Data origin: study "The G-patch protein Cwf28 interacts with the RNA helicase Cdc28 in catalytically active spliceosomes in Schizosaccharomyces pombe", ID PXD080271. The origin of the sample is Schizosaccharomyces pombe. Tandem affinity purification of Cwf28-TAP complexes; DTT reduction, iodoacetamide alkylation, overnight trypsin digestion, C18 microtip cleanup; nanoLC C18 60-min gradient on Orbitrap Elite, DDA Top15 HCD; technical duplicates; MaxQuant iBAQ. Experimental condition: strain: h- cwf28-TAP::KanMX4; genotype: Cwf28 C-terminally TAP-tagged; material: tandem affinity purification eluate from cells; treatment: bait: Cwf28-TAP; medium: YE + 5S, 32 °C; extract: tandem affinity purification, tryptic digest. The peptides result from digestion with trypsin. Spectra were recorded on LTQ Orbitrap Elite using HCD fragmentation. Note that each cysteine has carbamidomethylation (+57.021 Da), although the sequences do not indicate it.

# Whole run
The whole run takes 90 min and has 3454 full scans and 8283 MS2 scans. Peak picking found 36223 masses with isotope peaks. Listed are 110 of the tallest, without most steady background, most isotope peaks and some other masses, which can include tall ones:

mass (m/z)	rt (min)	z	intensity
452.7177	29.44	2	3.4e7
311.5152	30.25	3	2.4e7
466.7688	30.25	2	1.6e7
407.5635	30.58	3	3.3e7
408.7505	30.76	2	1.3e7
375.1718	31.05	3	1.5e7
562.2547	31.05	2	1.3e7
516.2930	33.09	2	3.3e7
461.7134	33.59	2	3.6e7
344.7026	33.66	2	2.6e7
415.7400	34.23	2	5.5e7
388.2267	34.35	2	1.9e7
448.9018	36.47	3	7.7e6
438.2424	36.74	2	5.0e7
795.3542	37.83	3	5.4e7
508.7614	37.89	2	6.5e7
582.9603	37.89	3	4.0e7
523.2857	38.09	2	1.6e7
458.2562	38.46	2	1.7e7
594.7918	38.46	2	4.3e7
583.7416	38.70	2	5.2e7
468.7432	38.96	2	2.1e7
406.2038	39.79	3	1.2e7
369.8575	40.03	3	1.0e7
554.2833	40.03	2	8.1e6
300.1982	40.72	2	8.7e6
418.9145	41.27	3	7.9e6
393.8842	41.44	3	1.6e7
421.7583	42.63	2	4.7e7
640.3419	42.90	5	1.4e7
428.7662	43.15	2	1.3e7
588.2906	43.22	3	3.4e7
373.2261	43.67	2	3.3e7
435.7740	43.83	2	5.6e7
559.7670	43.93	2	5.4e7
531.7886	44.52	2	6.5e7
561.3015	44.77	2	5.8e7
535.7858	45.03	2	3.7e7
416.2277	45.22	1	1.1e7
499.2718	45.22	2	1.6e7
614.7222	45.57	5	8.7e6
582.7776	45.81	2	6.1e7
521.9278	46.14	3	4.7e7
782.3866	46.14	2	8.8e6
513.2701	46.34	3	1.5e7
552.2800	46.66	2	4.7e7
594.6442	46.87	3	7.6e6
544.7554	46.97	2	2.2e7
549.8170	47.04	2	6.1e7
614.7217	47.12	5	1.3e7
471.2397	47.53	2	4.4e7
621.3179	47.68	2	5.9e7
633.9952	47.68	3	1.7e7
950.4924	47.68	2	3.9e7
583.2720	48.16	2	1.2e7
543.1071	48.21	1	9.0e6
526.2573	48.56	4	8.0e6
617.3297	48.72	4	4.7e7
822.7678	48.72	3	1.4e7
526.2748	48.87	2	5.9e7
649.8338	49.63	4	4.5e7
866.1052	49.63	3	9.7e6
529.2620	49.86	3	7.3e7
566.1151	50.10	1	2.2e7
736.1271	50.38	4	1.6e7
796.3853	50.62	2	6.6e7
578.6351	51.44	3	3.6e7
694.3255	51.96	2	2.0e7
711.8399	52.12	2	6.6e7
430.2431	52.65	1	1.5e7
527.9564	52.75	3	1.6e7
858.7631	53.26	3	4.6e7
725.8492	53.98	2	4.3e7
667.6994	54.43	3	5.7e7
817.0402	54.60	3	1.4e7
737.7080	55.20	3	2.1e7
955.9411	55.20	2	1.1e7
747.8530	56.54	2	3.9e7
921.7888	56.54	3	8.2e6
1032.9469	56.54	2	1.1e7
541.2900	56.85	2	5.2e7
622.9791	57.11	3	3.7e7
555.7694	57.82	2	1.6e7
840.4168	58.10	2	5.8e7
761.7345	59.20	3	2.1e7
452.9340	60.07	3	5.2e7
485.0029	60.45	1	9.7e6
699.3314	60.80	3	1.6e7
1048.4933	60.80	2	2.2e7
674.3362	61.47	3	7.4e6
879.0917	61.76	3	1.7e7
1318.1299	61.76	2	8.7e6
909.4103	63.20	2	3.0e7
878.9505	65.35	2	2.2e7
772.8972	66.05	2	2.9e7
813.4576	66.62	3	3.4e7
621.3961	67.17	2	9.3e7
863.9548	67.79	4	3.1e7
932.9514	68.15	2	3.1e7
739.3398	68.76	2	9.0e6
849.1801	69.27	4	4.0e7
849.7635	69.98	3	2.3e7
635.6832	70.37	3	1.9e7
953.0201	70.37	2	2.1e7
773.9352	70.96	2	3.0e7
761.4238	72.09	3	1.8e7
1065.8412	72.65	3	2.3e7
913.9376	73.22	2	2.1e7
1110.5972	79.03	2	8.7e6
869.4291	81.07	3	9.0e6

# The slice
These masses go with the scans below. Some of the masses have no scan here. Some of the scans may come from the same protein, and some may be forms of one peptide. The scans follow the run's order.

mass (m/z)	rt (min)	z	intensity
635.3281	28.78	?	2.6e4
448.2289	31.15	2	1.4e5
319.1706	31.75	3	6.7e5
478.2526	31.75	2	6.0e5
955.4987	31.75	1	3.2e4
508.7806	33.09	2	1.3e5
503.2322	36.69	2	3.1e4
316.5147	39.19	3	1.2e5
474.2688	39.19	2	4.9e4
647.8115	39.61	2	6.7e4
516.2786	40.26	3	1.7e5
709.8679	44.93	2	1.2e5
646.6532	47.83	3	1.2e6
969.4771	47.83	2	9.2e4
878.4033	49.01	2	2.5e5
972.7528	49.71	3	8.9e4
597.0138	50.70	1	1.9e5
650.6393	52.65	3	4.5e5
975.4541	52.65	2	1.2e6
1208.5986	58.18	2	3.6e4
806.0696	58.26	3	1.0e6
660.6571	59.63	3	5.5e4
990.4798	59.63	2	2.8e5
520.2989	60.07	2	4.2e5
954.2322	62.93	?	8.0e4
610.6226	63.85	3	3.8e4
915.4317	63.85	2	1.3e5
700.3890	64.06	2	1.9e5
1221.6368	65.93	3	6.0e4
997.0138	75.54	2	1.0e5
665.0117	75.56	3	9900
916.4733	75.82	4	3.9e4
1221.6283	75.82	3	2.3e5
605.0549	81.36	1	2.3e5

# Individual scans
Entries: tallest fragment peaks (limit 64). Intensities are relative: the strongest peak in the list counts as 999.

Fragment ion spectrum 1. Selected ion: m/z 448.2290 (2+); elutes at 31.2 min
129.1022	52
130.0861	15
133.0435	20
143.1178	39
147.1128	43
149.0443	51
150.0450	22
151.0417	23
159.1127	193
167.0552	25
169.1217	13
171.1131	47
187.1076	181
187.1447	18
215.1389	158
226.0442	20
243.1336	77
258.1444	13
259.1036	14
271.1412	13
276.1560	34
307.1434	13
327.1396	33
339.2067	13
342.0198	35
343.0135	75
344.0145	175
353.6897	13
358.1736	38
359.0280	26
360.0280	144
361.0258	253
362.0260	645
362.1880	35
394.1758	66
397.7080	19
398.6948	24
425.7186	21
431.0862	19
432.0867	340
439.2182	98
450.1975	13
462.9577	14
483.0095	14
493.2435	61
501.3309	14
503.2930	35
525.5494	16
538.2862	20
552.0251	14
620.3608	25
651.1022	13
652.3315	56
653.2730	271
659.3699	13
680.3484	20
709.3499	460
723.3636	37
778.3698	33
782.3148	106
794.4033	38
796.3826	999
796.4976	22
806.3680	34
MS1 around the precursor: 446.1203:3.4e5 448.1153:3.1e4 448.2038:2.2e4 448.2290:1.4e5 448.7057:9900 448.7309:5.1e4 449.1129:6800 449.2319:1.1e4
Best hit: VSGNVYEK (confidence 99%)
Source protein: Pre-mRNA-processing factor 19 (prp19, O14011)
Ion assignments: {"129.1022": "y1-H2O", "130.0861": "y1-NH3", "147.1128": "y1", "159.1127": "a2", "187.1076": "b2", "258.1444": "y2-H2O", "259.1036": "int. SGN", "271.1412": "int. GNV", "276.1560": "y2", "358.1736": "b4", "398.6948": "y7^2+", "439.2182": "y3", "538.2862": "y4", "652.3315": "y5", "709.3499": "y6", "778.3698": "y7-H2O", "796.3826": "y7"}

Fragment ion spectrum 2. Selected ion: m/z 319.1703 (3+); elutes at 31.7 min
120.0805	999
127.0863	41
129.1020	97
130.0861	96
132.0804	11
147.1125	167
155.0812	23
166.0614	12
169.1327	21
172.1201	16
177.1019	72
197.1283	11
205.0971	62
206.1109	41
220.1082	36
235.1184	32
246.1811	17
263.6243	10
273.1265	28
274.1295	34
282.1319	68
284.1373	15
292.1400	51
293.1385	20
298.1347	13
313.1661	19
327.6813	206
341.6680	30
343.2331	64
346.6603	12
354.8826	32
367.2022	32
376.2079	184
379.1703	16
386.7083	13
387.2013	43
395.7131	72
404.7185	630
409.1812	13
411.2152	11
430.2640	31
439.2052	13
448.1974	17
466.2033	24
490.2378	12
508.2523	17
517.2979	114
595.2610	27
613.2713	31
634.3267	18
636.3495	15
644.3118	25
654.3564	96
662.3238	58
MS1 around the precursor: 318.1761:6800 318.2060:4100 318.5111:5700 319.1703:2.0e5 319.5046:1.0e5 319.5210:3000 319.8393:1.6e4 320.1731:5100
Best hit: FGPHSSPVK (confidence 99%)
Source protein: Pre-mRNA-processing factor 19 (prp19, O14011)
Ion assignments: {"120.0805": "imm. F", "127.0863": "int. GP-CO", "129.1020": "y1-H2O", "130.0861": "y1-NH3", "147.1125": "y1", "155.0812": "int. GP", "169.1327": "int. PV-CO", "172.1201": "y3^2+", "177.1019": "a2", "197.1283": "int. PV", "205.0971": "b2", "220.1082": "b4^2+", "235.1184": "int. PH", "246.1811": "y2", "263.6243": "b5^2+", "284.1373": "b3-H2O", "292.1400": "int. GPH", "298.1347": "b6-H2O^2+", "313.1661": "prec-H2O^3+", "327.6813": "y6^2+", "343.2331": "y3", "346.6603": "b7-H2O^2+", "367.2022": "y7-H2O^2+", "376.2079": "y7^2+", "379.1703": "int. GPHS", "395.7131": "y8-H2O^2+", "404.7185": "y8^2+", "409.1812": "int. PHSS", "411.2152": "a4", "430.2640": "y4", "439.2052": "b4", "517.2979": "y5", "595.2610": "b6-H2O", "613.2713": "b6", "636.3495": "y6-H2O", "654.3564": "y6"}

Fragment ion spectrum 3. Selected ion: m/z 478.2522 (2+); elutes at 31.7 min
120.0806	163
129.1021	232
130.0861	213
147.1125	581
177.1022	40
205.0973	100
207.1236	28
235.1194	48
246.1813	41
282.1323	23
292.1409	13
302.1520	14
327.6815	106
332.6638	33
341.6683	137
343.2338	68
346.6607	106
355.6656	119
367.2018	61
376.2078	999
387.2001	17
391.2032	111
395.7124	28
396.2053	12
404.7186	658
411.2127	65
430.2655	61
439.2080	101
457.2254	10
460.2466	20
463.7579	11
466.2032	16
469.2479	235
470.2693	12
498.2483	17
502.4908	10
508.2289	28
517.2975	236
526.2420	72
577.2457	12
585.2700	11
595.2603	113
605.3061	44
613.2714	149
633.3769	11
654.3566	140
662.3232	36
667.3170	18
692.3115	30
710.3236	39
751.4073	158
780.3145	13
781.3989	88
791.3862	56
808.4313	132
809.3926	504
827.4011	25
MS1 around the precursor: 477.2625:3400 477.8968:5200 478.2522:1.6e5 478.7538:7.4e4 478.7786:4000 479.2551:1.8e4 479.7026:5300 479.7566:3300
Same neutral mass as scan 2, in a different charge state and at about the same time. Shared peaks include scan 2's y2, y3, y4, y5, y6, y6^2+, y7^2+ and y8^2+.
Best hit: FGPHSSPVK (confidence 99%)
Source protein: Pre-mRNA-processing factor 19 (prp19, O14011)
Ion assignments: {"120.0806": "imm. F", "129.1021": "y1-H2O", "130.0861": "y1-NH3", "147.1125": "y1", "177.1022": "a2", "205.0973": "b2", "207.1236": "y4-NH3^2+", "235.1194": "int. PH", "246.1813": "y2", "292.1409": "int. GPH", "302.1520": "b3", "327.6815": "y6^2+", "343.2338": "y3", "346.6607": "b7-H2O^2+", "355.6656": "b7^2+", "367.2018": "y7-H2O^2+", "376.2078": "y7^2+", "395.7124": "y8-H2O^2+", "396.2053": "y8-NH3^2+", "404.7186": "y8^2+", "411.2127": "a4", "430.2655": "y4", "439.2080": "b4", "469.2479": "prec-H2O^2+", "498.2483": "a5", "508.2289": "b5-H2O", "517.2975": "y5", "526.2420": "b5", "595.2603": "b6-H2O", "605.3061": "int. PHSSPV", "613.2714": "b6", "654.3566": "y6", "692.3115": "b7-H2O", "710.3236": "b7", "751.4073": "y7", "781.3989": "a8", "791.3862": "b8-H2O", "808.4313": "y8", "809.3926": "b8"}

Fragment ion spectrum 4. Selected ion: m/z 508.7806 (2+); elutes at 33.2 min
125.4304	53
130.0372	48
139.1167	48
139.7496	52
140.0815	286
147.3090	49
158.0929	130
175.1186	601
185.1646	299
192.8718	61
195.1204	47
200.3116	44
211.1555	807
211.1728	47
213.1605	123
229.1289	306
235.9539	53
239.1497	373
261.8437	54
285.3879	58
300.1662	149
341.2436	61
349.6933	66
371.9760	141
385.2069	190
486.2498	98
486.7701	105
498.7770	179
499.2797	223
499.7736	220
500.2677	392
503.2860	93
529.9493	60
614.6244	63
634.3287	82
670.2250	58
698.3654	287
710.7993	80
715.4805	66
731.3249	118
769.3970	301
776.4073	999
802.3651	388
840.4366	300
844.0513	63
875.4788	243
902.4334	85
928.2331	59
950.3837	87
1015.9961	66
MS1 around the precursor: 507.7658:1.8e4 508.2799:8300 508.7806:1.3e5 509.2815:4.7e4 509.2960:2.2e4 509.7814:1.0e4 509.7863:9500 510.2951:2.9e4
Best hit: unidentified

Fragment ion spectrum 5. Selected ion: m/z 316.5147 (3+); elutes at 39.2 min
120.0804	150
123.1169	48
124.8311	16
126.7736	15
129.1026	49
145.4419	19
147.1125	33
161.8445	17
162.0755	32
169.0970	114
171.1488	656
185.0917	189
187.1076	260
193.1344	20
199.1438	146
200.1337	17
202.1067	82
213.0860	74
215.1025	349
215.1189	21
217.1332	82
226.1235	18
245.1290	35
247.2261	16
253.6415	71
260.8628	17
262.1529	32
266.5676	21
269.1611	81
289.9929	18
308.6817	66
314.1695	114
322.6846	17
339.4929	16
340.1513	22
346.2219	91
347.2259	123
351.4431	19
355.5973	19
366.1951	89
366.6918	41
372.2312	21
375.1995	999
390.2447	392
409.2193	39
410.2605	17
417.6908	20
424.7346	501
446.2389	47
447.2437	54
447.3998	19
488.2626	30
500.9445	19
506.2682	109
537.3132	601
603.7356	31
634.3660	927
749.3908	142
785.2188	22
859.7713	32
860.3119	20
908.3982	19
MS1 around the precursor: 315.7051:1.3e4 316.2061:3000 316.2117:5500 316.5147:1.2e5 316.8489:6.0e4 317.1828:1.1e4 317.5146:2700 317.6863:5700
Best hit: VVDPFSRK (confidence 99%)
Source protein: Small ribosomal subunit protein eS1A (rps101, Q09781) (or a close relative)
Ion assignments: {"120.0804": "imm. F", "129.1026": "y1-H2O", "147.1125": "y1", "171.1488": "a2", "185.0917": "int. DP-CO", "187.1076": "int. VD-CO", "199.1438": "b2", "213.0860": "int. DP", "215.1025": "int. VD", "217.1332": "int. PF-CO", "245.1290": "int. PF", "269.1611": "y4^2+", "308.6817": "y5-H2O^2+", "314.1695": "b3", "366.1951": "y6-H2O^2+", "372.2312": "y3-H2O", "375.1995": "y6^2+", "390.2447": "y3", "424.7346": "y7^2+", "488.2626": "int. PFSR", "537.3132": "y4", "634.3660": "y5", "749.3908": "y6"}

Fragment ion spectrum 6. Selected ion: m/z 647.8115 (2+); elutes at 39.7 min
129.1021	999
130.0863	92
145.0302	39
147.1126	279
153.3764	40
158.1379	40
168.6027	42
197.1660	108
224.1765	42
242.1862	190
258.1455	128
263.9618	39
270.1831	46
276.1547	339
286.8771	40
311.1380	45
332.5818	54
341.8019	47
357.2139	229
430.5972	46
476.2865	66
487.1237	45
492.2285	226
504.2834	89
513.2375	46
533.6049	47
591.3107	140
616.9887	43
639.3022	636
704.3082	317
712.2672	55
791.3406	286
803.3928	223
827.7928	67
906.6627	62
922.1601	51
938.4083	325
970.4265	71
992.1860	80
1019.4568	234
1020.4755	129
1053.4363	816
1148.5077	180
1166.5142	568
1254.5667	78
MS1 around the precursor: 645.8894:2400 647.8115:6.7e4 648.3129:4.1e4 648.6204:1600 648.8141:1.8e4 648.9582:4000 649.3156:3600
Best hit: KLDFSPDSEEK (confidence 99%)
Source protein: Beta-catenin-like protein 1 homolog (ctnnbl1, Q9UUK1)
Ion assignments: {"129.1021": "y1-H2O", "130.0863": "y1-NH3", "147.1126": "y1", "224.1765": "b2-H2O", "242.1862": "b2", "258.1455": "y2-H2O", "276.1547": "y2", "357.2139": "b3", "476.2865": "a4", "492.2285": "y4", "504.2834": "b4", "591.3107": "b5", "639.3022": "prec-NH3^2+", "704.3082": "y6", "791.3406": "y7", "803.3928": "b7", "938.4083": "y8", "1019.4568": "b9", "1053.4363": "y9", "1148.5077": "b10", "1166.5142": "y10"}

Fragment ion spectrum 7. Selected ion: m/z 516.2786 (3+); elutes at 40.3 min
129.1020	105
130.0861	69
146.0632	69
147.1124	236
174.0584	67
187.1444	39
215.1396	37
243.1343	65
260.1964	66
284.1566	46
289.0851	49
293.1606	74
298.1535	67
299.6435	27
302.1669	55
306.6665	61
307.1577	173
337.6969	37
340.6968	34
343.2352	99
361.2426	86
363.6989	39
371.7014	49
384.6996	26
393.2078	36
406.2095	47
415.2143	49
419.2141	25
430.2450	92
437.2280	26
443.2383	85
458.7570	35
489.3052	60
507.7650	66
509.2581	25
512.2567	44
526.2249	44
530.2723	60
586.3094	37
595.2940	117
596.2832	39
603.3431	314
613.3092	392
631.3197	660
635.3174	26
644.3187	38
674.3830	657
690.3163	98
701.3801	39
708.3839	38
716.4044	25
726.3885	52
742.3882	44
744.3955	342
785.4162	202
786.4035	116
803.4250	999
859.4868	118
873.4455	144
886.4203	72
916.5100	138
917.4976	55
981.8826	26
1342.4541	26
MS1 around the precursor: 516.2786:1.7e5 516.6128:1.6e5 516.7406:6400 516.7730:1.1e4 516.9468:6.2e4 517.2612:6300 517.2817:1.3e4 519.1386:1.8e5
Best hit: KWQSTIEANQTIK (confidence 99%)
Source protein: Small ribosomal subunit protein eS1A (rps101, Q09781)
Ion assignments: {"129.1020": "y1-H2O", "130.0861": "y1-NH3", "147.1124": "y1", "187.1444": "int. TI-CO", "215.1396": "int. TI", "243.1343": "int. IE", "260.1964": "y2", "298.1535": "b2-NH3", "307.1577": "b5-H2O^2+", "337.6969": "y6^2+", "343.2352": "y3-H2O", "361.2426": "y3", "363.6989": "b6-H2O^2+", "393.2078": "y7-H2O^2+", "437.2280": "b7^2+", "443.2383": "b3", "458.7570": "y8^2+", "489.3052": "y4", "512.2567": "b4-H2O", "530.2723": "b4", "603.3431": "y5", "613.3092": "b5-H2O", "631.3197": "b5", "635.3174": "b11-H2O^2+", "644.3187": "b11^2+", "674.3830": "y6", "716.4044": "a6", "726.3885": "b6-H2O", "744.3955": "b6", "785.4162": "y7-H2O", "786.4035": "y7-NH3", "803.4250": "y7", "873.4455": "b7", "916.5100": "y8"}

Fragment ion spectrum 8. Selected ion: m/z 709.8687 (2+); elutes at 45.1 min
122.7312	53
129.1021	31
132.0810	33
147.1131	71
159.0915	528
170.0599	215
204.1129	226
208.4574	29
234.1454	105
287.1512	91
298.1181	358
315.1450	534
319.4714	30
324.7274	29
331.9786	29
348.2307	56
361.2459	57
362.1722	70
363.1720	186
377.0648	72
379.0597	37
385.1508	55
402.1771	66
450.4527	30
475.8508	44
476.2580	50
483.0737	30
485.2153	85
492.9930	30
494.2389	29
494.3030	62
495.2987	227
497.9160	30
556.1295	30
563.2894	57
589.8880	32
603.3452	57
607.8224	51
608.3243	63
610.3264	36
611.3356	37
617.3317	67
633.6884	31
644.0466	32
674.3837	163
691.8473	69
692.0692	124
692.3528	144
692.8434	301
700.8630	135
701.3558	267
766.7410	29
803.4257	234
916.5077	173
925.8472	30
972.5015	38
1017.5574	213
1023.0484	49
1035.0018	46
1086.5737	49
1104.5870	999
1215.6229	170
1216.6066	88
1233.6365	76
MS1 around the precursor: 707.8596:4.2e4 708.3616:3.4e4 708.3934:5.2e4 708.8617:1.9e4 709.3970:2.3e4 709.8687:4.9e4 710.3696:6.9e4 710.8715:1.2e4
Relative to scan 7, the neutral mass is about 128.09 Da lighter. Recurring here: scan 7's y1, y3, y5, y6, y7 and y8. Moved by the same mass: that scan's b3 to 315.1450 (b2 here), b4 to 402.1771 (b3 here).
Best hit: WQSTIEANQTIK (confidence 99%)
Source protein: Small ribosomal subunit protein eS1A (rps101, Q09781)
Ion assignments: {"129.1021": "y1-H2O", "147.1131": "y1", "159.0915": "imm. W", "287.1512": "a2", "298.1181": "b2-NH3", "315.1450": "b2", "361.2459": "y3", "385.1508": "b3-NH3", "402.1771": "b3", "485.2153": "b4-H2O", "603.3452": "y5", "607.8224": "y11-H2O^2+", "608.3243": "y11-H2O^2+ 13C", "674.3837": "y6", "700.8630": "prec-H2O^2+", "701.3558": "prec-NH3^2+", "803.4257": "y7", "916.5077": "y8", "1017.5574": "y9", "1086.5737": "y10-H2O", "1104.5870": "y10", "1215.6229": "y11-NH3"}

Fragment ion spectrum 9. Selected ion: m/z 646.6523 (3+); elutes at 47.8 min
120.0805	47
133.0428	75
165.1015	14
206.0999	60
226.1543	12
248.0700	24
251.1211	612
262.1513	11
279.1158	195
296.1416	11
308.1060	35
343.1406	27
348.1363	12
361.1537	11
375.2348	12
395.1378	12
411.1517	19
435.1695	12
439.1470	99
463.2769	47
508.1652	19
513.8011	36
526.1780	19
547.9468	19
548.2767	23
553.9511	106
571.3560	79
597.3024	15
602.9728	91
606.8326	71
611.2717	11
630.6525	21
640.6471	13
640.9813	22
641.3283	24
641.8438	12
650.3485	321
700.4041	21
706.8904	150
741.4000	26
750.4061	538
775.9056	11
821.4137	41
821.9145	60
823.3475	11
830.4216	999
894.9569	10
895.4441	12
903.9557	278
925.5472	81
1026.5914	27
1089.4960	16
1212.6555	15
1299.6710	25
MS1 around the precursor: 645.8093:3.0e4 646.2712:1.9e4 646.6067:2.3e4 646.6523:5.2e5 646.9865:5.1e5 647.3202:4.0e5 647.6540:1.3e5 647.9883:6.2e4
Best hit: MFCSISGETPKEPVISR (confidence 99%)
Source protein: Pre-mRNA-processing factor 19 (prp19, O14011)
Ion assignments: {"120.0805": "imm. F", "133.0428": "imm. C(cam)", "226.1543": "int. PK", "248.0700": "int. CS", "251.1211": "a2", "262.1513": "y2", "279.1158": "b2", "308.1060": "int. FC", "343.1406": "int. CSI-H2O", "361.1537": "int. CSI", "375.2348": "y3", "395.1378": "int. FCS", "411.1517": "a3", "439.1470": "b3", "463.2769": "y8^2+", "508.1652": "b4-H2O", "513.8011": "y9^2+", "526.1780": "b4", "553.9511": "y15^3+", "571.3560": "y5", "602.9728": "y16^3+", "606.8326": "y11^2+", "611.2717": "b11-NH3^2+", "640.6471": "prec-H2O^3+", "640.9813": "prec-NH3^3+", "650.3485": "y12^2+", "700.4041": "y6", "706.8904": "y13^2+", "741.4000": "y14-H2O^2+", "750.4061": "y14^2+", "821.4137": "y15-H2O^2+", "821.9145": "y15-NH3^2+", "830.4216": "y15^2+", "894.9569": "y16-H2O^2+", "895.4441": "y16-NH3^2+", "903.9557": "y16^2+", "925.5472": "y8", "1026.5914": "y9", "1212.6555": "y11"}

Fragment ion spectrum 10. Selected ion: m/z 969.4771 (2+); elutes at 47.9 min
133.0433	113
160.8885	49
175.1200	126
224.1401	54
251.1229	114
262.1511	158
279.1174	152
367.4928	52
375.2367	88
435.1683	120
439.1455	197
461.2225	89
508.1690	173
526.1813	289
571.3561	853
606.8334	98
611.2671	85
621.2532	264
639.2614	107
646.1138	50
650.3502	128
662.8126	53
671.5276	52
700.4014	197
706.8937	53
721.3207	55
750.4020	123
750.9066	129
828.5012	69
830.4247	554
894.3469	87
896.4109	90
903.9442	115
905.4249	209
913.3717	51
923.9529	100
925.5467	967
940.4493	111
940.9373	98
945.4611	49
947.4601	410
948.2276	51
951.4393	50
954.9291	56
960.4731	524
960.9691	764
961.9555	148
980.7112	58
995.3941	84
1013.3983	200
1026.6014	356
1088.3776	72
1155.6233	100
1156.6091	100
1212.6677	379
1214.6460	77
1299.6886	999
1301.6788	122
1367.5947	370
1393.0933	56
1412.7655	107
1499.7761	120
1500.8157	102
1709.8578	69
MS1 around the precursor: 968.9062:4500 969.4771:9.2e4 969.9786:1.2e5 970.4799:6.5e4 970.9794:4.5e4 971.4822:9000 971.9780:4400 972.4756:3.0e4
Same neutral mass as scan 9, at another charge and at about the same time. Shared peaks include that scan's y9, y11, y11^2+, y12^2+, y13^2+, y14^2+, y15^2+ and y16^2+.
Best hit: MFCSISGETPKEPVISR (confidence 99%)
Source protein: Pre-mRNA-processing factor 19 (prp19, O14011)
Ion assignments: {"133.0433": "imm. C(cam)", "175.1200": "y1", "251.1229": "a2", "262.1511": "y2", "279.1174": "b2", "375.2367": "y3", "439.1455": "b3", "508.1690": "b4-H2O", "526.1813": "b4", "571.3561": "y5", "606.8334": "y11^2+", "611.2671": "b11-NH3^2+", "621.2532": "b5-H2O", "639.2614": "b5", "650.3502": "y12^2+", "700.4014": "y6", "706.8937": "y13^2+", "750.4020": "y14^2+", "750.9066": "y14^2+ 13C", "828.5012": "y7", "830.4247": "y15^2+", "894.3469": "b8-H2O", "903.9442": "y16^2+", "925.5467": "y8", "960.4731": "prec-H2O^2+", "960.9691": "prec-NH3^2+", "995.3941": "b9-H2O", "1013.3983": "b9", "1026.6014": "y9", "1155.6233": "y10", "1212.6677": "y11", "1299.6886": "y12", "1367.5947": "b12", "1412.7655": "y13"}

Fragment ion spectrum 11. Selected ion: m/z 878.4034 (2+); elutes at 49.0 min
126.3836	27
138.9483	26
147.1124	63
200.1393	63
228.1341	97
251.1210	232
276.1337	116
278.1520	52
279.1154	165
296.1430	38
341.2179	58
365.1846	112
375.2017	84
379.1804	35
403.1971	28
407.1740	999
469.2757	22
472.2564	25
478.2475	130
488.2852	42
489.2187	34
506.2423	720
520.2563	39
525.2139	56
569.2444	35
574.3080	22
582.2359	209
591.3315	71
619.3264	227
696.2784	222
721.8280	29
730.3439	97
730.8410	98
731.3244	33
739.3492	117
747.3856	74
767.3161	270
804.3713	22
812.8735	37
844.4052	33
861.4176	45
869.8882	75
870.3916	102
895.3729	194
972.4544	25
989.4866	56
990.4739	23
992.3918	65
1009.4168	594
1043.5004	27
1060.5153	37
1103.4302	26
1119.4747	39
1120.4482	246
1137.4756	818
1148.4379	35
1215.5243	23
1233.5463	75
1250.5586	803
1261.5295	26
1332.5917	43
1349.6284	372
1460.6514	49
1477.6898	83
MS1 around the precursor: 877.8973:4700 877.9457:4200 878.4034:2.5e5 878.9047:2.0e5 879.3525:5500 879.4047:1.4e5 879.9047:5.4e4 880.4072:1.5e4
Best hit: MFQVIQNQANGCSMK (confidence 99%)
Source protein: Small ribosomal subunit protein eS1A (rps101, Q09781)
Ion assignments: {"147.1124": "y1", "200.1393": "int. QV-CO", "228.1341": "int. QV", "251.1210": "a2", "276.1337": "int. FQ", "278.1520": "y2", "279.1154": "b2", "341.2179": "int. QVI", "365.1846": "y3", "375.2017": "int. FQV", "379.1804": "a3", "407.1740": "b3", "469.2757": "int. QVIQ", "478.2475": "a4", "488.2852": "int. FQVI", "489.2187": "b4-NH3", "506.2423": "b4", "525.2139": "y4", "569.2444": "y10^2+", "582.2359": "y5", "591.3315": "a5", "619.3264": "b5", "696.2784": "y6", "730.3439": "y13-H2O^2+", "730.8410": "y13-H2O^2+ 13C", "739.3492": "y13^2+", "747.3856": "b6", "767.3161": "y7", "804.3713": "y14-NH3^2+", "812.8735": "y14^2+", "844.4052": "b7-NH3", "869.8882": "prec-NH3^2+", "870.3916": "prec-NH3^2+ 13C", "895.3729": "y8", "972.4544": "b8-NH3", "989.4866": "b8", "992.3918": "y9-NH3", "1009.4168": "y9", "1043.5004": "b9-NH3", "1060.5153": "b9", "1119.4747": "y10-H2O", "1120.4482": "y10-NH3", "1137.4756": "y10", "1250.5586": "y11", "1332.5917": "y12-NH3", "1349.6284": "y12", "1477.6898": "y13"}

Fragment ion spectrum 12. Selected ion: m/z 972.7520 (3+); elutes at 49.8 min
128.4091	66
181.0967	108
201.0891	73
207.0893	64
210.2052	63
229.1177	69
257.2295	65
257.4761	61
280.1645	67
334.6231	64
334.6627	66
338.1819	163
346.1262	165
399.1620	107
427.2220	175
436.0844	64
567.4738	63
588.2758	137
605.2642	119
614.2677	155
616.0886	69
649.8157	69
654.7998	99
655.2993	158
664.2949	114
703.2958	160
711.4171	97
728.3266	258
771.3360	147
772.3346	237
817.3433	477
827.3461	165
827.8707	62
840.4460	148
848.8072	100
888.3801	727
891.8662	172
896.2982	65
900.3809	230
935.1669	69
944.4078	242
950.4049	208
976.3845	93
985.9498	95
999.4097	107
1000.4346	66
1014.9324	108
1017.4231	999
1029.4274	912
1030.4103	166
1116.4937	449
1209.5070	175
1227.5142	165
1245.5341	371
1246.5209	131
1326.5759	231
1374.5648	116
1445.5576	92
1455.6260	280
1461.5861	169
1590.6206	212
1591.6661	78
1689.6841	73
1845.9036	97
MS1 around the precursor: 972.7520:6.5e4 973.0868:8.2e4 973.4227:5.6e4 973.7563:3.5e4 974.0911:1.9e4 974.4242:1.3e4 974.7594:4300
Best hit: NYHENLEEPTVESEEVEANDSYYR (confidence 99%)
Source protein: Beta-catenin-like protein 1 homolog (ctnnbl1, Q9UUK1)
Ion assignments: {"229.1177": "int. VE", "338.1819": "y2", "588.2758": "y4", "605.2642": "b10-H2O^2+", "614.2677": "b10^2+", "654.7998": "b11-H2O^2+", "655.2993": "b11-NH3^2+", "703.2958": "y5", "728.3266": "b12^2+", "771.3360": "b6", "817.3433": "y6", "827.3461": "b14-H2O^2+", "888.3801": "y7", "891.8662": "b15-H2O^2+", "900.3809": "b7", "944.4078": "y16^2+", "950.4049": "b16^2+", "999.4097": "y8-H2O", "1000.4346": "y17-NH3^2+", "1014.9324": "b17^2+", "1017.4231": "y8", "1029.4274": "b8", "1116.4937": "y9", "1209.5070": "b10-H2O", "1227.5142": "b10", "1245.5341": "y10", "1326.5759": "b11", "1374.5648": "y11", "1455.6260": "b12", "1461.5861": "y12", "1590.6206": "y13", "1689.6841": "y14"}

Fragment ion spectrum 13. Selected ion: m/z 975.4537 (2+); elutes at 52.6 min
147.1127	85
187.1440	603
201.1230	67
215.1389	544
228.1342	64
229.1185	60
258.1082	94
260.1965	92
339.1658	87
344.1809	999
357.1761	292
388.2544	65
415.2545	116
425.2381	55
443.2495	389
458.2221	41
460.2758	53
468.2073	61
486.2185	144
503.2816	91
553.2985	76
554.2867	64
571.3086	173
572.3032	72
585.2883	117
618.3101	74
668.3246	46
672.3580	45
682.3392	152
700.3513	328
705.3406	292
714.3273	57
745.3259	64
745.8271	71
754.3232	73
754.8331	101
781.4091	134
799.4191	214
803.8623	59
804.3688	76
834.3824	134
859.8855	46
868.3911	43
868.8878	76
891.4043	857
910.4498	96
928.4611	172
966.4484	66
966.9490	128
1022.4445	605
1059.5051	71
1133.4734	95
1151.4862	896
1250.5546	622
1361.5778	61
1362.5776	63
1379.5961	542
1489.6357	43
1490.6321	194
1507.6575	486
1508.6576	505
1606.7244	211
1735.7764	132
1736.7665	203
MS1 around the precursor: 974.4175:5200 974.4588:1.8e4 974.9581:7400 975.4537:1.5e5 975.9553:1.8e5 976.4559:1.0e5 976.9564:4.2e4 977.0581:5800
Best hit: TIEVQEVEMGESDDQLK (confidence 99%)
Source protein: Pre-mRNA-processing factor 19 (prp19, O14011)
Ion assignments: {"147.1127": "y1", "187.1440": "a2", "201.1230": "int. EV-CO", "215.1389": "b2", "228.1342": "int. VQ", "229.1185": "int. EV", "258.1082": "int. QE", "260.1965": "y2", "339.1658": "int. EVQ-H2O", "344.1809": "b3", "357.1761": "int. EVQ", "388.2544": "y3", "415.2545": "a4", "425.2381": "b4-H2O", "443.2495": "b4", "486.2185": "int. EVQE", "503.2816": "y4", "553.2985": "b5-H2O", "554.2867": "b5-NH3", "571.3086": "b5", "618.3101": "y5", "672.3580": "a6", "682.3392": "b6-H2O", "700.3513": "b6", "705.3406": "y6", "745.3259": "y13-H2O^2+", "745.8271": "y13-H2O^2+ 13C", "781.4091": "b7-H2O", "799.4191": "b7", "803.8623": "y14^2+", "804.3688": "y14^2+ 13C", "834.3824": "y7", "868.3911": "y15^2+", "868.8878": "y15^2+ 13C", "891.4043": "y8", "910.4498": "b8-H2O", "928.4611": "b8", "966.4484": "prec-H2O^2+", "966.9490": "prec-H2O^2+ 13C", "1022.4445": "y9", "1059.5051": "b9", "1133.4734": "y10-H2O", "1151.4862": "y10", "1250.5546": "y11", "1361.5778": "y12-H2O", "1362.5776": "y12-NH3", "1379.5961": "y12", "1489.6357": "y13-H2O", "1490.6321": "y13-NH3", "1507.6575": "y13", "1508.6576": "y13 13C", "1606.7244": "y14", "1735.7764": "y15", "1736.7665": "y15 13C"}

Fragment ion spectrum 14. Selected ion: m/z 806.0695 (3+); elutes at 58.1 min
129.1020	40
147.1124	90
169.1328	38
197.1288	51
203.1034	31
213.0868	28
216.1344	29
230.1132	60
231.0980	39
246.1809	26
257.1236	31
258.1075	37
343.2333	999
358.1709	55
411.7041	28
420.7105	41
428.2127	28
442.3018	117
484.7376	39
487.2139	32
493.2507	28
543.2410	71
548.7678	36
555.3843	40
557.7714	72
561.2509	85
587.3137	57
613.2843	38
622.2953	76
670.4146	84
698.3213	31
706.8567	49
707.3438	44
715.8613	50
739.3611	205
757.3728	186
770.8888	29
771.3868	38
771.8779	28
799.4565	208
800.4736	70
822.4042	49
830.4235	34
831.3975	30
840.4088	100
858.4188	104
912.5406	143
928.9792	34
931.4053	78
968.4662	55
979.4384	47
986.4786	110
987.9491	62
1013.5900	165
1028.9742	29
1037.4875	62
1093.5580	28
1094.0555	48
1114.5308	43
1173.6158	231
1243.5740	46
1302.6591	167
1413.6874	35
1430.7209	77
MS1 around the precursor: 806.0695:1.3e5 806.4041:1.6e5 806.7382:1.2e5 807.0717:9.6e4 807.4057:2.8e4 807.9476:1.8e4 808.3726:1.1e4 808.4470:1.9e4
Best hit: ETSKDPVTQQECTLEDLVPVK (confidence 99%)
Source protein: Pre-mRNA-processing factor 19 (prp19, O14011)
Ion assignments: {"129.1020": "y1-H2O", "147.1124": "y1", "169.1328": "int. PV-CO", "197.1288": "int. PV", "203.1034": "a2", "213.0868": "b2-H2O", "216.1344": "int. SK", "230.1132": "int. TQ", "231.0980": "b2", "246.1809": "y2", "257.1236": "int. QQ", "258.1075": "int. QE", "343.2333": "y3", "358.1709": "int. TQQ", "420.7105": "b8-H2O^2+", "428.2127": "b4-H2O", "442.3018": "y4", "484.7376": "b9-H2O^2+", "487.2139": "int. TQQE", "543.2410": "b5-H2O", "548.7678": "b10-H2O^2+", "555.3843": "y5", "557.7714": "b10^2+", "561.2509": "b5", "587.3137": "y10^2+", "613.2843": "b11-H2O^2+", "622.2953": "b11^2+", "670.4146": "y6", "706.8567": "y12-H2O^2+", "707.3438": "y12-NH3^2+", "715.8613": "y12^2+", "739.3611": "b7-H2O", "757.3728": "b7", "770.8888": "y13-H2O^2+", "771.3868": "y13-NH3^2+", "799.4565": "y7", "830.4235": "y14^2+", "840.4088": "b8-H2O", "858.4188": "b8", "912.5406": "y8", "931.4053": "b16^2+", "968.4662": "b9-H2O", "979.4384": "b17-NH3^2+", "986.4786": "b9", "987.9491": "b17^2+", "1013.5900": "y9", "1028.9742": "b18-NH3^2+", "1037.4875": "b18^2+", "1093.5580": "y19^2+", "1094.0555": "y19^2+ 13C", "1114.5308": "b10", "1173.6158": "y10", "1243.5740": "b11", "1302.6591": "y11", "1413.6874": "y12-NH3", "1430.7209": "y12"}

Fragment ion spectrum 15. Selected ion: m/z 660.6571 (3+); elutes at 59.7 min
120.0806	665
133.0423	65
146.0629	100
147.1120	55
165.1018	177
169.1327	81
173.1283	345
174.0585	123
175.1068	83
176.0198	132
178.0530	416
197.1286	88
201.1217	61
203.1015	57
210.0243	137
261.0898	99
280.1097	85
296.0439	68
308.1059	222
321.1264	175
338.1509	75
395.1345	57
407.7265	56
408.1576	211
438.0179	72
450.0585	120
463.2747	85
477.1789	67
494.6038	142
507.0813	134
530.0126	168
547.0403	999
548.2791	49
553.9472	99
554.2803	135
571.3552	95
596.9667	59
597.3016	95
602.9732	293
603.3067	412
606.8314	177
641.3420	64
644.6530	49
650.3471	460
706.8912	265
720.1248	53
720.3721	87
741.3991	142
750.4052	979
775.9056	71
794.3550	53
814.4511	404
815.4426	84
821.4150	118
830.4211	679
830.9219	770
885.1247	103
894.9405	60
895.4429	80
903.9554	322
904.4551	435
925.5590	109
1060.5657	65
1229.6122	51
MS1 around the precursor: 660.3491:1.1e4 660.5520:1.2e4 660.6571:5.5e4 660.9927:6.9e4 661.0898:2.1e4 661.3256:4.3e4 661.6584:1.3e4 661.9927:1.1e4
Relative to scan 10, the neutral mass is about 42.01 Da heavier. The peaks in common include scan 10's y5, y11^2+, y12^2+, y13^2+, y14^2+, y15^2+ and y16^2+. Shifted by that mass: that scan's b2 to 321.1264.
Best hit: [+42.0106]-MFCSISGETPKEPVISR (confidence 99%)
Source protein: Pre-mRNA-processing factor 19 (prp19, O14011)
Ion assignments: {"120.0806": "imm. F", "133.0423": "imm. C(cam)", "146.0629": "a1", "174.0585": "b1", "321.1264": "b2", "463.2747": "y8^2+", "553.9472": "y15^3+", "554.2803": "y15^3+ 13C", "571.3552": "y5", "602.9732": "y16^3+", "603.3067": "y16^3+ 13C", "606.8314": "y11^2+", "641.3420": "y12-H2O^2+", "650.3471": "y12^2+", "706.8912": "y13^2+", "741.3991": "y14-H2O^2+", "750.4052": "y14^2+", "794.3550": "b14-H2O^2+", "821.4150": "y15-H2O^2+", "830.4211": "y15^2+", "830.9219": "y15^2+ 13C", "895.4429": "y16-NH3^2+", "903.9554": "y16^2+", "904.4551": "y16^2+ 13C"}

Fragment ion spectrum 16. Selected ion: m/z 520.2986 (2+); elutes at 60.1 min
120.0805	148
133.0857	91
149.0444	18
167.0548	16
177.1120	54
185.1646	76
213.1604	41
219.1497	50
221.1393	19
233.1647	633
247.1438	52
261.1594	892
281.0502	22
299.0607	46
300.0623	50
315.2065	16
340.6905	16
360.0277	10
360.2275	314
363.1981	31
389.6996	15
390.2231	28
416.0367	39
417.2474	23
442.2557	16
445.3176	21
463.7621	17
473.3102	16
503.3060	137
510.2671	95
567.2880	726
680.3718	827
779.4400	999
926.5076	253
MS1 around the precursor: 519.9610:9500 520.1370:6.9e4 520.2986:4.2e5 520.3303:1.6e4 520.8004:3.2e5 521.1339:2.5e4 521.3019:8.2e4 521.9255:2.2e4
Best hit: IFVIGFTSR (confidence 99%)
Source protein: Small ribosomal subunit protein eS1A (rps101, Q09781)
Ion assignments: {"120.0805": "imm. F", "185.1646": "int. VI-CO", "213.1604": "int. VI", "219.1497": "int. FV-CO", "233.1647": "a2", "247.1438": "int. FV", "261.1594": "b2", "340.6905": "y6^2+", "360.2275": "b3", "363.1981": "y3", "390.2231": "y7^2+", "417.2474": "int. FVIG", "445.3176": "a4", "463.7621": "y8^2+", "473.3102": "b4", "510.2671": "y4", "567.2880": "y5", "680.3718": "y6", "779.4400": "y7", "926.5076": "y8"}

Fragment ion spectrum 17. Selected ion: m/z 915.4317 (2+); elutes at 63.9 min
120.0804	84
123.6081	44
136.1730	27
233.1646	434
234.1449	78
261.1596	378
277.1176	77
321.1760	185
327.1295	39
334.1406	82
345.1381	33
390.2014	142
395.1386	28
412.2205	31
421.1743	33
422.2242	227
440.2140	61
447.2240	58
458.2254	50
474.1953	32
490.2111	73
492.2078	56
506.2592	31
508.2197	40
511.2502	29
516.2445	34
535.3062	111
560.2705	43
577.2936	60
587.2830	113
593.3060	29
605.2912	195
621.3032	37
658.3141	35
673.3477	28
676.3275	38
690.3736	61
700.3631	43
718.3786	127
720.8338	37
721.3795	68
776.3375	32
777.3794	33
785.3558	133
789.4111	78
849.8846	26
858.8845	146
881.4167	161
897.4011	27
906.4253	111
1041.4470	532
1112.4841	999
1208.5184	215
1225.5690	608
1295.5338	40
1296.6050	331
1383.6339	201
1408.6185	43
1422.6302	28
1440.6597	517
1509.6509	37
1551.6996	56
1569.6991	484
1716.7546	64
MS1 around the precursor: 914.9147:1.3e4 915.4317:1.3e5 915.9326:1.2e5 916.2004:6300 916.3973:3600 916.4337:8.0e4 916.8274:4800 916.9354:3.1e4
Best hit: IFEGSALACCWLTSSK (confidence 99%)
Source protein: Pre-mRNA-processing factor 19 (prp19, O14011)
Ion assignments: {"120.0804": "imm. F", "233.1646": "a2", "234.1449": "y2", "261.1596": "b2", "277.1176": "int. FE", "321.1760": "y3", "334.1406": "int. FEG", "345.1381": "int. EGSA", "390.2014": "b3", "421.1743": "int. FEGS", "422.2242": "y4", "447.2240": "b4", "516.2445": "b5-H2O", "535.3062": "y5", "577.2936": "a6", "587.2830": "b6-H2O", "605.2912": "b6", "700.3631": "b7-H2O", "718.3786": "b7", "720.8338": "y13^2+", "721.3795": "y6", "785.3558": "y14^2+", "789.4111": "b8", "849.8846": "y15-H2O^2+", "858.8845": "y15^2+", "881.4167": "y7", "906.4253": "prec-H2O^2+", "1041.4470": "y8", "1112.4841": "y9", "1225.5690": "y10", "1296.6050": "y11", "1383.6339": "y12", "1440.6597": "y13", "1551.6996": "y14-H2O", "1569.6991": "y14", "1716.7546": "y15"}

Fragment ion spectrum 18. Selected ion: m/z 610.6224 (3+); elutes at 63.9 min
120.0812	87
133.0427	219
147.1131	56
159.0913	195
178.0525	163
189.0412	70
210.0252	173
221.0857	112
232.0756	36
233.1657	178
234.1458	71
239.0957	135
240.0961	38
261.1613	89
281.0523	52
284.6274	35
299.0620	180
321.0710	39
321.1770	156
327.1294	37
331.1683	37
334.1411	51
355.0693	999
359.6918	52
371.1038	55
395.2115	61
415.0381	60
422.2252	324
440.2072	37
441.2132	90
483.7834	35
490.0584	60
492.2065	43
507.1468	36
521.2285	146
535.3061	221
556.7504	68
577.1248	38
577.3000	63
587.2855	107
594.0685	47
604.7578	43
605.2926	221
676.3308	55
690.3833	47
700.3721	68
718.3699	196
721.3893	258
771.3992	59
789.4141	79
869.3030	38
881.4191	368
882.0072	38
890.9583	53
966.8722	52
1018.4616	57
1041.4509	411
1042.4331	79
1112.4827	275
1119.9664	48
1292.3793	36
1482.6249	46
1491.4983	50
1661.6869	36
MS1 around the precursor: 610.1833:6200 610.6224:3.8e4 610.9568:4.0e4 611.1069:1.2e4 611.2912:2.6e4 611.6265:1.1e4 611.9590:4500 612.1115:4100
Same neutral mass as scan 17, at another charge and at about the same time. Recurring here: scan 17's y2, y3, y4, y5, y6, y7, y8 and y9.
Best hit: IFEGSALACCWLTSSK (confidence 99%)
Source protein: Pre-mRNA-processing factor 19 (prp19, O14011)
Ion assignments: {"120.0812": "imm. F", "133.0427": "imm. C(cam)", "147.1131": "y1", "159.0913": "imm. W", "232.0756": "int. AC", "233.1657": "a2", "234.1458": "y2", "261.1613": "b2", "321.0710": "int. CC", "321.1770": "y3", "334.1411": "int. FEG", "422.2252": "y4", "441.2132": "y7^2+", "507.1468": "int. CCW", "521.2285": "y8^2+", "535.3061": "y5", "556.7504": "y9^2+", "577.3000": "a6", "587.2855": "b6-H2O", "605.2926": "b6", "700.3721": "b7-H2O", "721.3893": "y6", "771.3992": "b8-H2O", "789.4141": "b8", "881.4191": "y7", "1041.4509": "y8", "1112.4827": "y9"}

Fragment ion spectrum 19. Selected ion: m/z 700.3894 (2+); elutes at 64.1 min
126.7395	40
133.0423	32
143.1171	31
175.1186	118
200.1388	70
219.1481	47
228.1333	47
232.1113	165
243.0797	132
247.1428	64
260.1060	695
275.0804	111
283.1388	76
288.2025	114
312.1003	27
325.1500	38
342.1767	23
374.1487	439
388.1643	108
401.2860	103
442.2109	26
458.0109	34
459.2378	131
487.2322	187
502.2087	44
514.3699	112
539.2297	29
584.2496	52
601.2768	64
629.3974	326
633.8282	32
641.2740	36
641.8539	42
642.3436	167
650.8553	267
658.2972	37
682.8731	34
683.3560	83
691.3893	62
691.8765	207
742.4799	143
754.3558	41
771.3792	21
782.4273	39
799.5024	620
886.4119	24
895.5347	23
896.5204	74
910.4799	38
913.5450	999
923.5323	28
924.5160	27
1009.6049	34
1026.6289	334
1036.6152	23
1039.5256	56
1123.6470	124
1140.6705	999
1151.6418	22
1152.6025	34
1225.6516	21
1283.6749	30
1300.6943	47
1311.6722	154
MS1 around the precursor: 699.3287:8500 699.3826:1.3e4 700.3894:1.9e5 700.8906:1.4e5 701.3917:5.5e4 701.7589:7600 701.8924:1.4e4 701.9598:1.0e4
Best hit: VCNLNGIDLLLR (confidence 99%)
Source protein: Beta-catenin-like protein 1 homolog (ctnnbl1, Q9UUK1)
Ion assignments: {"133.0423": "imm. C(cam)", "175.1186": "y1", "200.1388": "int. NL-CO", "228.1333": "int. NL", "232.1113": "a2", "260.1060": "b2", "275.0804": "int. CN", "288.2025": "y2", "342.1767": "int. NLN", "374.1487": "b3", "388.1643": "int. CNL", "401.2860": "y3", "459.2378": "a4", "487.2322": "b4", "502.2087": "int. CNLN", "514.3699": "y4", "584.2496": "b5-NH3", "601.2768": "b5", "629.3974": "y5", "641.2740": "b6-NH3", "641.8539": "y11-H2O^2+", "642.3436": "y11-NH3^2+", "650.8553": "y11^2+", "658.2972": "b6", "691.3893": "prec-H2O^2+", "691.8765": "prec-NH3^2+", "742.4799": "y6", "754.3558": "b7-NH3", "771.3792": "b7", "799.5024": "y7", "886.4119": "b8", "895.5347": "y8-H2O", "896.5204": "y8-NH3", "913.5450": "y8", "1009.6049": "y9-NH3", "1026.6289": "y9", "1123.6470": "y10-NH3", "1140.6705": "y10", "1225.6516": "b11", "1283.6749": "y11-NH3", "1300.6943": "y11"}

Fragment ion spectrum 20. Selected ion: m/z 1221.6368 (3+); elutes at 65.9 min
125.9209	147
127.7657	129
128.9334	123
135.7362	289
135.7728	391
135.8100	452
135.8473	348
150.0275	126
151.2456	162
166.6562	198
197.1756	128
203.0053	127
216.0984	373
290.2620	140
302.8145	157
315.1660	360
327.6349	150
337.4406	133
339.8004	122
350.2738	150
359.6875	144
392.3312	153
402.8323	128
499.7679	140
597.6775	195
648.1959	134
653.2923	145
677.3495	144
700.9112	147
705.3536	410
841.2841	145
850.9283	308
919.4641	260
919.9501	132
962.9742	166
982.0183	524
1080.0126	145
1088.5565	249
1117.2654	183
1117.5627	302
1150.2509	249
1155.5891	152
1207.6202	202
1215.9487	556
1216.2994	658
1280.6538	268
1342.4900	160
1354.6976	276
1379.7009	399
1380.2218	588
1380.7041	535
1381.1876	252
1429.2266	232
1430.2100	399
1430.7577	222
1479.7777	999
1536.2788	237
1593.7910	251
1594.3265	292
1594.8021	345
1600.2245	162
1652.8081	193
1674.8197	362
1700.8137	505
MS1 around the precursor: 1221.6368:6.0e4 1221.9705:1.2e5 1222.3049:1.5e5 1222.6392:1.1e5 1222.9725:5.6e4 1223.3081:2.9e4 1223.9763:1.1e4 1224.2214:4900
Best hit: SQVYNITVAQHITSLAVHPDGNLFVAGLENGELR (confidence 60%)
Source protein: Pre-mRNA-processing factor 19 (prp19, O14011), if the peptide is right
Ion assignments: {"216.0984": "b2", "315.1660": "b3", "705.3536": "b6", "850.9283": "y16^2+", "919.4641": "y17^2+", "982.0183": "b18^2+", "1215.9487": "prec-NH3^3+", "1354.6976": "b12", "1379.7009": "y26^2+", "1380.2218": "b26-NH3^2+", "1429.2266": "y27^2+", "1479.7777": "y28^2+"}

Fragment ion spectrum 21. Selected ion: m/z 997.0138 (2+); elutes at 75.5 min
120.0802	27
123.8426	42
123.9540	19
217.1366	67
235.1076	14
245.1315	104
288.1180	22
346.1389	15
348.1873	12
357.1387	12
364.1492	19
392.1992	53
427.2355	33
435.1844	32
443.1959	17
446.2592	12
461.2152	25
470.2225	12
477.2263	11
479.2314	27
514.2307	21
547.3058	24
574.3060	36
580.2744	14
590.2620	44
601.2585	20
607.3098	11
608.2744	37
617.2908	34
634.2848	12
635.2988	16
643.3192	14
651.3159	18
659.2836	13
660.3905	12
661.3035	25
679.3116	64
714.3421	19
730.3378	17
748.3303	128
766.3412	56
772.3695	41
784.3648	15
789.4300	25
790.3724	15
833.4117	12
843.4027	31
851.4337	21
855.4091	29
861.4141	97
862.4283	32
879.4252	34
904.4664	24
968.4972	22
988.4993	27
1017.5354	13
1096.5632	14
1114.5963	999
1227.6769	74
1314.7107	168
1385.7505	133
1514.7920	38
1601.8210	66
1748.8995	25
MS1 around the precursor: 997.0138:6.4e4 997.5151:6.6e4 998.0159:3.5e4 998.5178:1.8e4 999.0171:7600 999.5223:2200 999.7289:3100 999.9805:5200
Best hit: MLFSEASIPIDELTDALK (confidence 99%)
Source protein: Beta-catenin-like protein 1 homolog (ctnnbl1, Q9UUK1)
Ion assignments: {"120.0802": "imm. F", "217.1366": "a2", "235.1076": "int. FS", "245.1315": "b2", "288.1180": "int. SEA", "346.1389": "int. FSE-H2O", "364.1492": "int. FSE", "392.1992": "b3", "435.1844": "int. FSEA", "446.2592": "y4", "461.2152": "b4-H2O", "479.2314": "b4", "547.3058": "y5", "580.2744": "a5", "590.2620": "b5-H2O", "608.2744": "b5", "651.3159": "a6", "660.3905": "y6", "661.3035": "b6-H2O", "679.3116": "b6", "748.3303": "b7-H2O", "766.3412": "b7", "789.4300": "y7", "851.4337": "a8", "861.4141": "b8-H2O", "879.4252": "b8", "904.4664": "y8", "988.4993": "prec-NH3^2+", "1017.5354": "y9", "1114.5963": "y10", "1227.6769": "y11", "1314.7107": "y12", "1385.7505": "y13", "1514.7920": "y14", "1601.8210": "y15", "1748.8995": "y16"}

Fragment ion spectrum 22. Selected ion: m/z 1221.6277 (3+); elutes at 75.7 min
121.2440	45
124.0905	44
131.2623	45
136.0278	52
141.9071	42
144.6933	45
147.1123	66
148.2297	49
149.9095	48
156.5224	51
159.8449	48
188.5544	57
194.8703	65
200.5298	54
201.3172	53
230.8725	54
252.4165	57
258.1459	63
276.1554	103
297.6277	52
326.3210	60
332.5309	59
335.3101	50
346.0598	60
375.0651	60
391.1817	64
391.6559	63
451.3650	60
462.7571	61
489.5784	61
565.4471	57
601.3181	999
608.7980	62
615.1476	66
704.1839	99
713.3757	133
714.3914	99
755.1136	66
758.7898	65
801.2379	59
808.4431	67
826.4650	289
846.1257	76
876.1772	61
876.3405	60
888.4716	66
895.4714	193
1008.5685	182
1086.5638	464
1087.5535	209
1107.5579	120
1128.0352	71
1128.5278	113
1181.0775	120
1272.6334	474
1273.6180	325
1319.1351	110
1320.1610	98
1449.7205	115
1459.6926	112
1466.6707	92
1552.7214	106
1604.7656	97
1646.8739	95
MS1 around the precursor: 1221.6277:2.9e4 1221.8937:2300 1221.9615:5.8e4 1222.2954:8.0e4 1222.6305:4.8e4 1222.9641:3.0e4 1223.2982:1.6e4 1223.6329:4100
Best hit: IAVATADAISIFEFPVSSSGLQSVGEPTSSIPIDEK (confidence 90%)
Source protein: Pre-mRNA-processing factor 19 (prp19, O14011)
Ion assignments: {"147.1123": "y1", "258.1459": "y2-H2O", "276.1554": "y2", "391.1817": "y3", "601.3181": "y5", "713.3757": "b8", "714.3914": "y6", "808.4431": "b9-H2O", "826.4650": "b9", "888.4716": "y8", "1008.5685": "b11-H2O", "1086.5638": "y10", "1107.5579": "y22^2+", "1181.0775": "y23^2+", "1272.6334": "y12", "1319.1351": "y25^2+"}

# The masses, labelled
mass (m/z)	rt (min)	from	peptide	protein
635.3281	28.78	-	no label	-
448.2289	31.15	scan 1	VSGNVYEK	prp19
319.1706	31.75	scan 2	FGPHSSPVK	prp19
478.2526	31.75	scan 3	FGPHSSPVK	prp19
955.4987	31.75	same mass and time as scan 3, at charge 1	FGPHSSPVK	prp19
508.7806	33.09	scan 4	no label	-
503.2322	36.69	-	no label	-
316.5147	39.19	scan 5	VVDPFSRK	rps101 (or a close relative)
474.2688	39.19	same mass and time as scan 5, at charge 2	VVDPFSRK	rps101 (or a close relative)
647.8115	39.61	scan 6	KLDFSPDSEEK	ctnnbl1
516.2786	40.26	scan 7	KWQSTIEANQTIK	rps101
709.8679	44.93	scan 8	WQSTIEANQTIK	rps101
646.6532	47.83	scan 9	MFCSISGETPKEPVISR	prp19
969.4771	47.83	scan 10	MFCSISGETPKEPVISR	prp19
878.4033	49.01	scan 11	MFQVIQNQANGCSMK	rps101
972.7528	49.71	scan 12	NYHENLEEPTVESEEVEANDSYYR	ctnnbl1
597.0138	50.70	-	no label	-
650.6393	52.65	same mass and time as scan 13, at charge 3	TIEVQEVEMGESDDQLK	prp19
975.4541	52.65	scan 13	TIEVQEVEMGESDDQLK	prp19
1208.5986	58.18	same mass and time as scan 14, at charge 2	ETSKDPVTQQECTLEDLVPVK	prp19
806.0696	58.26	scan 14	ETSKDPVTQQECTLEDLVPVK	prp19
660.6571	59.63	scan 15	[+42.0106]-MFCSISGETPKEPVISR	prp19
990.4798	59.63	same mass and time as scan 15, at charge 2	[+42.0106]-MFCSISGETPKEPVISR	prp19
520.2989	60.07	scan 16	IFVIGFTSR	rps101
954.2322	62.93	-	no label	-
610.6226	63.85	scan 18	IFEGSALACCWLTSSK	prp19
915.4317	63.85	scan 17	IFEGSALACCWLTSSK	prp19
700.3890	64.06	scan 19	VCNLNGIDLLLR	ctnnbl1
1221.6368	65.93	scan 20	SQVYNITVAQHITSLAVHPDGNLFVAGLENGELR (uncertain)	prp19, if the peptide is right
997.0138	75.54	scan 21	MLFSEASIPIDELTDALK	ctnnbl1
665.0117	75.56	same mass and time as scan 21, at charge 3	MLFSEASIPIDELTDALK	ctnnbl1
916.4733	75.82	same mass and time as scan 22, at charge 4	IAVATADAISIFEFPVSSSGLQSVGEPTSSIPIDEK	prp19
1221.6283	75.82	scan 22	IAVATADAISIFEFPVSSSGLQSVGEPTSSIPIDEK	prp19
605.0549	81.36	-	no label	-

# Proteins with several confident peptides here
- Scans 1, 2, 3, 9, 10, 13, 14, 15, 17, 18 and 22: 7 peptides of Pre-mRNA-processing factor 19 (prp19, O14011). These scans cover residues 1-25, 34-54, 143-159, 246-297 and 371-379 of its 488 residues. Scan 20 may belong here too.
- Scans 5, 7, 8, 11 and 16: 5 peptides of Small ribosomal subunit protein eS1A (rps101, Q09781). These scans cover residues 20-27, 116-128, 137-145 and 168-182 of its 252 residues. 1 of the peptides could also come from a close relative.
- Scans 6, 12, 19 and 21: 4 peptides of Beta-catenin-like protein 1 homolog (ctnnbl1, Q9UUK1). These scans cover residues 283-294, 456-466 and 505-546 of its 564 residues.